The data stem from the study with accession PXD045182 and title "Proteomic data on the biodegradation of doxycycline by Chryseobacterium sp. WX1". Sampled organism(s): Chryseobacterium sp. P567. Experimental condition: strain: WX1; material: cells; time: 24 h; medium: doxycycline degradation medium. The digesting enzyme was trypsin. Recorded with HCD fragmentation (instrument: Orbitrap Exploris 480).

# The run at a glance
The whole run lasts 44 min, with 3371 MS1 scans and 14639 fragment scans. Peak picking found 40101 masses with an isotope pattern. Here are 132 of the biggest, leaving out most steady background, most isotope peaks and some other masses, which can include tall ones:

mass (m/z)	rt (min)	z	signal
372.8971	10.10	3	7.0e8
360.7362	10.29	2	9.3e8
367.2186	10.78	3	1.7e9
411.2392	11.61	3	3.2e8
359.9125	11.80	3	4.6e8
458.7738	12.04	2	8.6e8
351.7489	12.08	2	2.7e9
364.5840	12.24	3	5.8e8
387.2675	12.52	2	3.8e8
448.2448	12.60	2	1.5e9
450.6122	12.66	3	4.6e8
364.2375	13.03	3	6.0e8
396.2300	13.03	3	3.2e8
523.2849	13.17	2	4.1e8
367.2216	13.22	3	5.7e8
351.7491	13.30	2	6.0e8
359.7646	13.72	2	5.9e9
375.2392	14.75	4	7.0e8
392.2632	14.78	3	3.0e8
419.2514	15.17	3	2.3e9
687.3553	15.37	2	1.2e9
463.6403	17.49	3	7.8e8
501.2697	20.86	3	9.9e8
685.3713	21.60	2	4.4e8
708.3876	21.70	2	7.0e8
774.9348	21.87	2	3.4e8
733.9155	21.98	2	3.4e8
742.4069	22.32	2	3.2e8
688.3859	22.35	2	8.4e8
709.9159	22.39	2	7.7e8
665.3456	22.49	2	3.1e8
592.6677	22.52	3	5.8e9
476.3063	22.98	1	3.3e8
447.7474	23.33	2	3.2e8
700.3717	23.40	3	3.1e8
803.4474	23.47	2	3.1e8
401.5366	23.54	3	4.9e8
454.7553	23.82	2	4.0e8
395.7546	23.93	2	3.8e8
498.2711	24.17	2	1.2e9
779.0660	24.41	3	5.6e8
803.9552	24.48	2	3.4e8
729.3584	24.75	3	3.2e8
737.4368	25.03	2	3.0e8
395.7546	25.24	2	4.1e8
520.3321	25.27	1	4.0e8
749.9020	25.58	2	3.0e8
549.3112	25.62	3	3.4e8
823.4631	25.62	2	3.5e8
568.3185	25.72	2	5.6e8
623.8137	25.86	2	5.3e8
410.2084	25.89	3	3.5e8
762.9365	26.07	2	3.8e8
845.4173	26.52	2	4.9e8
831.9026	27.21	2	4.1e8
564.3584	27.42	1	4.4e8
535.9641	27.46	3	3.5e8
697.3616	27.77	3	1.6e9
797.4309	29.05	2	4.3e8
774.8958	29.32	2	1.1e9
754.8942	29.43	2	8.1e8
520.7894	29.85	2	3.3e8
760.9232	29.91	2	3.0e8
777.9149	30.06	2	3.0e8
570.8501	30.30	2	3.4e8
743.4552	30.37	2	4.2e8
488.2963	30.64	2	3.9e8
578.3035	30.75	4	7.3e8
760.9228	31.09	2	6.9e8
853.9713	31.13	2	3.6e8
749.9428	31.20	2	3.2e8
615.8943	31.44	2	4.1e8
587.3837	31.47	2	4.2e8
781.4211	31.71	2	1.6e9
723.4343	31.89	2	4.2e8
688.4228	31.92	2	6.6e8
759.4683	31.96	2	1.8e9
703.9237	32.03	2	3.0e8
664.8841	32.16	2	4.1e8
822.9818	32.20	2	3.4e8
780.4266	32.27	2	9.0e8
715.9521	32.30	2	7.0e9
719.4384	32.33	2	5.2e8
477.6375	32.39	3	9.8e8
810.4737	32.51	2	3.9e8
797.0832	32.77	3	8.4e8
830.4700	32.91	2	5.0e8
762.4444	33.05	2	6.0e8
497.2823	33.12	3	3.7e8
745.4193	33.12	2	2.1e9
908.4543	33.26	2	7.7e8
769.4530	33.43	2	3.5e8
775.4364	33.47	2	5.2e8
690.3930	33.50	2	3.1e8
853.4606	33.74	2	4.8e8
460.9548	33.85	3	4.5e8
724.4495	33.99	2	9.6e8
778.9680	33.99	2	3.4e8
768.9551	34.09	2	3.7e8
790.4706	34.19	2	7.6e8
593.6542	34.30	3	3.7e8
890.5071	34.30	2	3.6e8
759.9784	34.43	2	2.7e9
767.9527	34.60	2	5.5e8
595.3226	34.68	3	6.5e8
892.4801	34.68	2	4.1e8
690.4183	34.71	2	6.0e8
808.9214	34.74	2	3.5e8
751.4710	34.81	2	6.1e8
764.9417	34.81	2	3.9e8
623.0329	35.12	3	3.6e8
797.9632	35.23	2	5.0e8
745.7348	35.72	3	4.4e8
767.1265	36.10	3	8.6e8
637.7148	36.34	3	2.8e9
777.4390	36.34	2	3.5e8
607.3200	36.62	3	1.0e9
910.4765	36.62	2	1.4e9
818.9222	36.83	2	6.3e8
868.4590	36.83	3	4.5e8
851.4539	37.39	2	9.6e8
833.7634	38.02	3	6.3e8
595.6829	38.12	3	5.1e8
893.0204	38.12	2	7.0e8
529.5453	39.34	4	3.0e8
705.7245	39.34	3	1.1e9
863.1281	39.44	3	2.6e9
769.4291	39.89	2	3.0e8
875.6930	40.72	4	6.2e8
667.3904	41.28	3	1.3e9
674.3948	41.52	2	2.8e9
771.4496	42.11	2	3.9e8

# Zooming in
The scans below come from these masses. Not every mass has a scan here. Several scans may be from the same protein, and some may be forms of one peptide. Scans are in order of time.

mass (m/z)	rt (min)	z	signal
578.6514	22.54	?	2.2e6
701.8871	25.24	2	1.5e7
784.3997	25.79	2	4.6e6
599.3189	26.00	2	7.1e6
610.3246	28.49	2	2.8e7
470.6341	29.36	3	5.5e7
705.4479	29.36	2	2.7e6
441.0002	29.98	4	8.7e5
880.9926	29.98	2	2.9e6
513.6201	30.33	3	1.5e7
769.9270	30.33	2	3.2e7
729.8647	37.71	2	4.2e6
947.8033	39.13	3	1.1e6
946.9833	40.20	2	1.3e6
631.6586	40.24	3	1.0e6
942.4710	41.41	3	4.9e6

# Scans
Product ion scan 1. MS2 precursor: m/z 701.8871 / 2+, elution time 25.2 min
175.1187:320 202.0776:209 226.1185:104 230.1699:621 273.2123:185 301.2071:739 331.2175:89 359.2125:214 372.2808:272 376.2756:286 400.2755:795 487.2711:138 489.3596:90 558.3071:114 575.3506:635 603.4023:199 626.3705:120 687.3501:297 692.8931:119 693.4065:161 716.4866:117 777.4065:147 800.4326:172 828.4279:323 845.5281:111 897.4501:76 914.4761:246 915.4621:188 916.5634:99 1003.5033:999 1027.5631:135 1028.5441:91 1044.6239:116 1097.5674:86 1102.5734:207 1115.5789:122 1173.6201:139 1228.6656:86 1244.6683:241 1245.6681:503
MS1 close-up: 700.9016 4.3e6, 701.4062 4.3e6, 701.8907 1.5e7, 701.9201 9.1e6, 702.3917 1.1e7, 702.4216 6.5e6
Suggested sequence: [+229.1629]-AVPESDSLSIR, secure
Source protein: Sigma-54-dependent Fis family transcriptional regulator (EU348_17170, A0A411DR60, Chryseobacterium indologenes)
Marked peaks:
m/z 175.1187: y1
m/z 575.3506: y5
m/z 777.4065: y7
m/z 1003.5033: y9
m/z 1102.5734: y10
m/z 301.2071: b1
m/z 400.2755: b2
m/z 626.3705: b4
m/z 828.4279: b6
m/z 915.4621: b7
m/z 1028.5441: b8
m/z 1115.5789: b9
m/z 1228.6656: b10
m/z 897.4501: b7-H2O
m/z 1097.5674: b9-H2O
m/z 273.2123: a1
m/z 372.2808: a2
m/z 800.4326: a6
m/z 230.1699: tag ion

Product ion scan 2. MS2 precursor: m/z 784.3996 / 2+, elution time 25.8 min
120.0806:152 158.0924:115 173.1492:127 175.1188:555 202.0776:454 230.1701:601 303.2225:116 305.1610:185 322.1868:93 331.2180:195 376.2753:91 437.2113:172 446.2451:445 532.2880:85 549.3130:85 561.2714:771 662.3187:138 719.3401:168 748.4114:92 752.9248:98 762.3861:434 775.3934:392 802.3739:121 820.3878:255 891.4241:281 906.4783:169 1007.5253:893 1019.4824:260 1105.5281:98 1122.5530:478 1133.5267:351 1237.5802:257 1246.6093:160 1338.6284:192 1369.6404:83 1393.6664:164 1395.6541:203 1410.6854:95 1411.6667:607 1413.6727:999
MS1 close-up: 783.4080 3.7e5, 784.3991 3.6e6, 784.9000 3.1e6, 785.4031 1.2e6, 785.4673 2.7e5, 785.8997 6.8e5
Suggested sequence: [+229.1629]-TDDTGTAQNLFR, secure
Source protein: Uncharacterized protein (EU348_17670, A0A411DRA5, Chryseobacterium indologenes)
Marked peaks:
m/z 175.1188: y1
m/z 322.1868: y2
m/z 549.3130: y4
m/z 748.4114: y6
m/z 906.4783: y8
m/z 1007.5253: y9
m/z 1122.5530: y10
m/z 1237.5802: y11
m/z 331.2180: b1
m/z 446.2451: b2
m/z 561.2714: b3
m/z 662.3187: b4
m/z 719.3401: b5
m/z 820.3878: b6
m/z 891.4241: b7
m/z 1019.4824: b8
m/z 1133.5267: b9
m/z 1246.6093: b10
m/z 1393.6664: b11
m/z 158.0924: y1-NH3
m/z 305.1610: y2-NH3
m/z 532.2880: y4-NH3
m/z 1105.5281: y10-NH3
m/z 802.3739: b6-H2O
m/z 303.2225: a1
m/z 775.3934: precursor-H2O 2+
m/z 120.0806: immonium F
m/z 230.1701: tag ion

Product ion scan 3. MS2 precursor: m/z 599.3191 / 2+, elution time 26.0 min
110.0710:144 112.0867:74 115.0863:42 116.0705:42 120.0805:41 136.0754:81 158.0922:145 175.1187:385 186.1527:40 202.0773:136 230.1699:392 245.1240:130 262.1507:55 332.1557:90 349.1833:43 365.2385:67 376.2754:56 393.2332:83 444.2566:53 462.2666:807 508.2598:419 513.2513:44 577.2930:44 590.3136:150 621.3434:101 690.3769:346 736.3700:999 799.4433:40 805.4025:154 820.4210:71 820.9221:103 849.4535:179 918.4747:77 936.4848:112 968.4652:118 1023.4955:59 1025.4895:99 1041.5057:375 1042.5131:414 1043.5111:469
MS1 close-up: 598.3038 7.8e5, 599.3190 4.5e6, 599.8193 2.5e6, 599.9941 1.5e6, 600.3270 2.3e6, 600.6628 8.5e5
Suggested sequence: [+229.1629]-YDIDLSSR, secure
Source protein: Uncharacterized protein (EU348_21090, A0A411DT48, Chryseobacterium indologenes)
Marked peaks:
m/z 175.1187: y1
m/z 262.1507: y2
m/z 349.1833: y3
m/z 462.2666: y4
m/z 577.2930: y5
m/z 690.3769: y6
m/z 805.4025: y7
m/z 393.2332: b1
m/z 508.2598: b2
m/z 621.3434: b3
m/z 736.3700: b4
m/z 849.4535: b5
m/z 936.4848: b6
m/z 158.0922: y1-NH3
m/z 245.1240: y2-NH3
m/z 332.1557: y3-NH3
m/z 444.2566: y4-H2O
m/z 918.4747: b6-H2O
m/z 365.2385: a1
m/z 590.3136: precursor-H2O 2+
m/z 112.0867: immonium R-NH3
m/z 136.0754: immonium Y
m/z 230.1699: tag ion

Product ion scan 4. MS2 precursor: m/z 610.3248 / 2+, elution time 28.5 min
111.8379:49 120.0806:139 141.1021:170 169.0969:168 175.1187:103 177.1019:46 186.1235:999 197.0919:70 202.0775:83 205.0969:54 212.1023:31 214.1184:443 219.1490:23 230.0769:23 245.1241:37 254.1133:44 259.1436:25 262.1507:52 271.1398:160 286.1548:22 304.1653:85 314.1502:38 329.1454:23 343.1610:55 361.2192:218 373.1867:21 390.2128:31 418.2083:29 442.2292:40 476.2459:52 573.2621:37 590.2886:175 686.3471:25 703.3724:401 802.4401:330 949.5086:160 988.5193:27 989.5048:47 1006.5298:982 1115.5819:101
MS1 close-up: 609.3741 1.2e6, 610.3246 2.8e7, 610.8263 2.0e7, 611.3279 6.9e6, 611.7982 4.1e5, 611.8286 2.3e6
Suggested sequence: NVGFVLNDVSR, secure
Source protein: non-specific protein-tyrosine kinase (EG352_10420, A0AAD1DWC8, Chryseobacterium indologenes)
Marked peaks:
m/z 175.1187: y1
m/z 262.1507: y2
m/z 361.2192: y3
m/z 476.2459: y4
m/z 590.2886: y5
m/z 703.3724: y6
m/z 802.4401: y7
m/z 949.5086: y8
m/z 1006.5298: y9
m/z 214.1184: b2
m/z 271.1398: b3
m/z 418.2083: b4
m/z 245.1241: y2-NH3
m/z 573.2621: y5-NH3
m/z 686.3471: y6-NH3
m/z 988.5193: y9-H2O
m/z 989.5048: y9-NH3
m/z 197.0919: b2-NH3
m/z 254.1133: b3-NH3
m/z 186.1235: a2
m/z 390.2128: a4
m/z 177.1019: int GF-CO
m/z 205.0969: int GF
m/z 230.0769: int ND
m/z 304.1653: int VGF
m/z 329.1454: int NDV
m/z 343.1610: int LND
m/z 442.2292: int VLND
m/z 120.0806: immonium F

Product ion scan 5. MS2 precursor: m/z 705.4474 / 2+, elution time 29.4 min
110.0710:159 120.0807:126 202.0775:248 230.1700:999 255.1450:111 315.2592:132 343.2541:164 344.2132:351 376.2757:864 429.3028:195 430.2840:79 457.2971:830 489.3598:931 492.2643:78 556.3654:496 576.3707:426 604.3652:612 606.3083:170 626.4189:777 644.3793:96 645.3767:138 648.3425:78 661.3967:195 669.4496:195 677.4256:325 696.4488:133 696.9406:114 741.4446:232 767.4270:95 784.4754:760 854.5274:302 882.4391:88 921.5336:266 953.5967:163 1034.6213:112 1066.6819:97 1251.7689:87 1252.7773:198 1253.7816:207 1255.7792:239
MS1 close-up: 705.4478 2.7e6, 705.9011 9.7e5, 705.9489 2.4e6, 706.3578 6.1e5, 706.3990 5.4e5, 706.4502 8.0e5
Suggested sequence: [+229.1629]-NLVIDHIK[+229.1629], secure
Source protein: UPF0102 protein EU348_19185 (EU348_19185, A0A411DS60, Chryseobacterium indologenes)
Marked peaks:
m/z 376.2757: y1
m/z 489.3598: y2
m/z 626.4189: y3
m/z 741.4446: y4
m/z 854.5274: y5
m/z 953.5967: y6
m/z 1066.6819: y7
m/z 344.2132: b1
m/z 457.2971: b2
m/z 556.3654: b3
m/z 669.4496: b4
m/z 784.4754: b5
m/z 921.5336: b6
m/z 1034.6213: b7
m/z 429.3028: a2
m/z 696.4488: precursor-H2O 2+
m/z 696.9406: precursor-NH3 2+
m/z 110.0710: immonium H
m/z 230.1700: tag ion

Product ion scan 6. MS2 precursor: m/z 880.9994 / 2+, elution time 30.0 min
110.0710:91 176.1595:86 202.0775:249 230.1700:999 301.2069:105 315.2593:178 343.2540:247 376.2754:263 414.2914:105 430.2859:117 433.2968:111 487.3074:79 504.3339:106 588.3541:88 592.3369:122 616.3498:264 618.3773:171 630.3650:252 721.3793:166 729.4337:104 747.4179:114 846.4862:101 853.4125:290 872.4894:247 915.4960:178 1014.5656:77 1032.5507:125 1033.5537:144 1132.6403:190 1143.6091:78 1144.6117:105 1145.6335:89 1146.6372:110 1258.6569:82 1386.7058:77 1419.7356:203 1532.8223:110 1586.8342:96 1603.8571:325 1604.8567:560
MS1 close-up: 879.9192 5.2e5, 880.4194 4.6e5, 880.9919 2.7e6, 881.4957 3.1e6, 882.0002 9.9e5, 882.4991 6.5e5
Suggested sequence: [+229.1629]-LSGELGEVENQK[+229.1629], probable
Source protein: non-specific protein-tyrosine kinase (EG352_10420, A0AAD1DWC8, Chryseobacterium indologenes)
Marked peaks:
m/z 376.2754: y1
m/z 504.3339: y2
m/z 618.3773: y3
m/z 747.4179: y4
m/z 846.4862: y5
m/z 1032.5507: y7
m/z 1145.6335: y8
m/z 343.2540: b1
m/z 430.2859: b2
m/z 487.3074: b3
m/z 616.3498: b4
m/z 729.4337: b5
m/z 915.4960: b7
m/z 1014.5656: b8
m/z 1143.6091: b9
m/z 315.2593: a1
m/z 588.3541: a4
m/z 230.1700: tag ion
m/z 1033.5537: y7 iso1
m/z 1144.6117: b9 iso1
m/z 1146.6372: y8 iso1

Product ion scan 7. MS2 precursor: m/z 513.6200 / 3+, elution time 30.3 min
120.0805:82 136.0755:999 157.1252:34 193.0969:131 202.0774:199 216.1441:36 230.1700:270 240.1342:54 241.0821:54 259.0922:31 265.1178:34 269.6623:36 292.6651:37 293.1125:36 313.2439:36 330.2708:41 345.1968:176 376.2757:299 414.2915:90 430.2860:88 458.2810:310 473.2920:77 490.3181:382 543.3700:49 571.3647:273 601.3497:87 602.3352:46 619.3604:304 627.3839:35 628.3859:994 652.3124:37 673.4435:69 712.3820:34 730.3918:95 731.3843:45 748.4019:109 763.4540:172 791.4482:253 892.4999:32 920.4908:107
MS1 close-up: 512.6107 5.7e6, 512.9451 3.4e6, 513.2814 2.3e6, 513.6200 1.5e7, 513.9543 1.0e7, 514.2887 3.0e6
Suggested sequence: [+229.1629]-DLLGYEENK[+229.1629], secure
Source protein: TetR/AcrR family transcriptional regulator (EU348_03485, A0A411DIR8, Chryseobacterium indologenes)
Marked peaks:
m/z 376.2757: y1
m/z 490.3181: y2
m/z 619.3604: y3
m/z 748.4019: y4
m/z 345.1968: b1
m/z 458.2810: b2
m/z 571.3647: b3
m/z 628.3859: b4
m/z 791.4482: b5
m/z 920.4908: b6
m/z 473.2920: y2-NH3
m/z 601.3497: y3-H2O
m/z 602.3352: y3-NH3
m/z 730.3918: y4-H2O
m/z 430.2860: a2
m/z 543.3700: a3
m/z 763.4540: a5
m/z 892.4999: a6
m/z 241.0821: int EE-H2O
m/z 259.0922: int EE
m/z 265.1178: int YE-CO
m/z 293.1125: int YE
m/z 136.0755: immonium Y
m/z 230.1700: tag ion

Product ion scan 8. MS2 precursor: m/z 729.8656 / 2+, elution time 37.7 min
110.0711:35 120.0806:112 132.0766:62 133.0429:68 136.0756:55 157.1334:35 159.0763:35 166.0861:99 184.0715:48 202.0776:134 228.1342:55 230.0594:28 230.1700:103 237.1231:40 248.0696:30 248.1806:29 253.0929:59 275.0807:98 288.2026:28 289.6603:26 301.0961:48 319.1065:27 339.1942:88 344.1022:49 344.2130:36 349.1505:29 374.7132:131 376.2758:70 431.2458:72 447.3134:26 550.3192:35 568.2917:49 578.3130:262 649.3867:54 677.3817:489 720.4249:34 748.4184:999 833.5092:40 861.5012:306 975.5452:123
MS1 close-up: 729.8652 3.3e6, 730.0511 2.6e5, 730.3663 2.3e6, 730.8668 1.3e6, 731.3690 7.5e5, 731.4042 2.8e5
Suggested sequence: [+229.1629]-NSFVAINC[+57.0215]SAF, secure
Source protein: Sigma-54-dependent Fis family transcriptional regulator (EU348_17170, A0A411DR60, Chryseobacterium indologenes)
Marked peaks:
m/z 166.0861: y1
m/z 237.1231: y2
m/z 344.2130: b1
m/z 431.2458: b2
m/z 578.3130: b3
m/z 677.3817: b4
m/z 748.4184: b5
m/z 861.5012: b6
m/z 975.5452: b7
m/z 550.3192: a3
m/z 649.3867: a4
m/z 720.4249: a5
m/z 833.5092: a6
m/z 159.0763: int SA
m/z 228.1342: int IN
m/z 230.0594: int C[+57.0215]S-H2O
m/z 248.0696: int C[+57.0215]S
m/z 275.0807: int NC[+57.0215]
m/z 301.0961: int C[+57.0215]SA-H2O
m/z 319.1065: int C[+57.0215]SA
m/z 120.0806: immonium F
m/z 133.0429: immonium C(cam)
m/z 230.1700: tag ion

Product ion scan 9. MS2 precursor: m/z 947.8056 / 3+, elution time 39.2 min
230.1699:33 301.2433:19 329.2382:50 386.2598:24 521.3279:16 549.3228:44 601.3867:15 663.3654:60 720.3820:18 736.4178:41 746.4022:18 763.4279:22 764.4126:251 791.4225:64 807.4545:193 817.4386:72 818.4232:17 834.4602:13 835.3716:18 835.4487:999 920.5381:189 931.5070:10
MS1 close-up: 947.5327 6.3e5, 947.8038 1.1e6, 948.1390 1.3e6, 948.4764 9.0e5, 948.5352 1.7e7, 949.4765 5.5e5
Suggested sequence: [+229.1629]-EVEVDSM[+15.9949]YFETPYYLEPQK[+229.1629], uncertain
Source protein: Non-homologous end joining protein Ku (ku, A0A411DI13, Chryseobacterium indologenes), if the peptide is right
Marked peaks:
m/z 601.3867: y3
m/z 230.1699: tag ion

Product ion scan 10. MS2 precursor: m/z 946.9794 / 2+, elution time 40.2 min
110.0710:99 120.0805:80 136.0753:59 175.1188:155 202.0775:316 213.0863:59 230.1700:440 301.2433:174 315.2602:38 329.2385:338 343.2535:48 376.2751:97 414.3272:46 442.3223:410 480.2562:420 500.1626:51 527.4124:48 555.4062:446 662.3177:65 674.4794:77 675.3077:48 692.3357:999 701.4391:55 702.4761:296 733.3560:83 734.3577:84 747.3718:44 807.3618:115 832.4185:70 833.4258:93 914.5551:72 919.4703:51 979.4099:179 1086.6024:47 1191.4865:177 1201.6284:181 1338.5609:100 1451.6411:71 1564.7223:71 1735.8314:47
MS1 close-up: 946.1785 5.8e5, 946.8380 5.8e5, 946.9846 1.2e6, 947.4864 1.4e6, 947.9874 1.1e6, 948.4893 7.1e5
Suggested sequence: [+229.1629]-VLLFPDGDDPDSFAR, secure
Source protein: DNA primase (dnaG, A0A411DQK6, Chryseobacterium indologenes)
Marked peaks:
m/z 175.1188: y1
m/z 480.2562: y4
m/z 692.3357: y6
m/z 807.3618: y7
m/z 979.4099: y9
m/z 1191.4865: y11
m/z 1338.5609: y12
m/z 1451.6411: y13
m/z 1564.7223: y14
m/z 329.2385: b1
m/z 442.3223: b2
m/z 555.4062: b3
m/z 702.4761: b4
m/z 914.5551: b6
m/z 1086.6024: b8
m/z 1201.6284: b9
m/z 675.3077: y6-NH3
m/z 301.2433: a1
m/z 414.3272: a2
m/z 527.4124: a3
m/z 674.4794: a4
m/z 213.0863: int PD
m/z 500.1626: int PDGDD
m/z 120.0805: immonium F
m/z 230.1700: tag ion

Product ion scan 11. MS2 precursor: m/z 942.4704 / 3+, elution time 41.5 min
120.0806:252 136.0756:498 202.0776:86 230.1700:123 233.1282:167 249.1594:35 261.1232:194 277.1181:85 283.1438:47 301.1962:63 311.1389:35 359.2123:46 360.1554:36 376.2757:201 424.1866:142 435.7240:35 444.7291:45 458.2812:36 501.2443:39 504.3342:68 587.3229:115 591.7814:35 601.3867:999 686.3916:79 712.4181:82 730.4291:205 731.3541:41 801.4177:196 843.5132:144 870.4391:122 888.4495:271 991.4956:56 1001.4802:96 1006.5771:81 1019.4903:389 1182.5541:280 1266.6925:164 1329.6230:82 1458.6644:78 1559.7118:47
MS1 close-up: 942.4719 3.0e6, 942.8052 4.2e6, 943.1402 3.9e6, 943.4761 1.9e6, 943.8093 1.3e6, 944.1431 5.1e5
Suggested sequence: [+229.1629]-EVEVDSMYFETPYYLEPQK[+229.1629], secure
Source protein: Non-homologous end joining protein Ku (ku, A0A411DI13, Chryseobacterium indologenes)
Marked peaks:
m/z 376.2757: y1
m/z 504.3342: y2
m/z 601.3867: y3
m/z 301.1962: y3 2+
m/z 730.4291: y4
m/z 843.5132: y5
m/z 1006.5771: y6
m/z 1266.6925: y8
m/z 359.2123: b1
m/z 458.2812: b2
m/z 587.3229: b3
m/z 686.3916: b4
m/z 801.4177: b5
m/z 888.4495: b6
m/z 1019.4903: b7
m/z 1182.5541: b8
m/z 1329.6230: b9
m/z 1458.6644: b10
m/z 1559.7118: b11
m/z 712.4181: y4-H2O
m/z 870.4391: b6-H2O
m/z 1001.4802: b7-H2O
m/z 991.4956: a7
m/z 233.1282: int PY-CO
m/z 261.1232: int PY
m/z 277.1181: int FE
m/z 283.1438: int YF-CO
m/z 311.1389: int YF
m/z 424.1866: int PYY
m/z 120.0806: immonium F
m/z 136.0756: immonium Y
m/z 230.1700: tag ion

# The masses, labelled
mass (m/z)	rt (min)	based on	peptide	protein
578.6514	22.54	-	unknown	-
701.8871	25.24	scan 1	[+229.1629]-AVPESDSLSIR	Sigma-54-dependent Fis family transcriptional regulator (A0A411DR60)
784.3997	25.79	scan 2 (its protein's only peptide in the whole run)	[+229.1629]-TDDTGTAQNLFR	Uncharacterized protein (A0A411DRA5) (rests on one peptide)
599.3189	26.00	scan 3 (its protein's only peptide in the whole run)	[+229.1629]-YDIDLSSR	Uncharacterized protein (A0A411DT48) (rests on one peptide)
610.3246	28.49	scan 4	NVGFVLNDVSR	non-specific protein-tyrosine kinase (A0AAD1DWC8)
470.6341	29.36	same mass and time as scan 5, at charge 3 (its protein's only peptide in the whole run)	[+229.1629]-NLVIDHIK[+229.1629]	UPF0102 protein EU348_19185 (A0A411DS60) (rests on one peptide)
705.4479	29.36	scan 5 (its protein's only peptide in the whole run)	[+229.1629]-NLVIDHIK[+229.1629]	UPF0102 protein EU348_19185 (A0A411DS60) (rests on one peptide)
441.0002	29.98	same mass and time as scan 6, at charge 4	[+229.1629]-LSGELGEVENQK[+229.1629]	non-specific protein-tyrosine kinase (A0AAD1DWC8)
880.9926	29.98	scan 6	[+229.1629]-LSGELGEVENQK[+229.1629]	non-specific protein-tyrosine kinase (A0AAD1DWC8)
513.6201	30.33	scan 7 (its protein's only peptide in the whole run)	[+229.1629]-DLLGYEENK[+229.1629]	TetR/AcrR family transcriptional regulator (A0A411DIR8) (rests on one peptide)
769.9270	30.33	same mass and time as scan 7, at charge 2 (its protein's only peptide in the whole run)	[+229.1629]-DLLGYEENK[+229.1629]	TetR/AcrR family transcriptional regulator (A0A411DIR8) (rests on one peptide)
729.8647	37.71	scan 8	[+229.1629]-NSFVAINC[+57.0215]SAF	Sigma-54-dependent Fis family transcriptional regulator (A0A411DR60)
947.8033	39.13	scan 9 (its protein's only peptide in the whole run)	[+229.1629]-EVEVDSM[+15.9949]YFETPYYLEPQK[+229.1629] (uncertain)	Non-homologous end joining protein Ku (A0A411DI13), if the peptide is right (rests on one peptide)
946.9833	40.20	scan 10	[+229.1629]-VLLFPDGDDPDSFAR	dnaG
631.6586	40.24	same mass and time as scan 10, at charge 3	[+229.1629]-VLLFPDGDDPDSFAR	dnaG
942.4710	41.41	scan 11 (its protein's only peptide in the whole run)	[+229.1629]-EVEVDSMYFETPYYLEPQK[+229.1629]	Non-homologous end joining protein Ku (A0A411DI13) (rests on one peptide)

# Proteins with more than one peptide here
- Scans 1 and 8: 2 peptides of Sigma-54-dependent Fis family transcriptional regulator (EU348_17170, A0A411DR60, Chryseobacterium indologenes). These scans cover residues 190-200 and 388-398 of its 440 residues.
- Scans 4 and 6: 2 peptides of non-specific protein-tyrosine kinase (EG352_10420, A0AAD1DWC8, Chryseobacterium indologenes). These scans cover residues 293-304 and 759-769 of its 799 residues.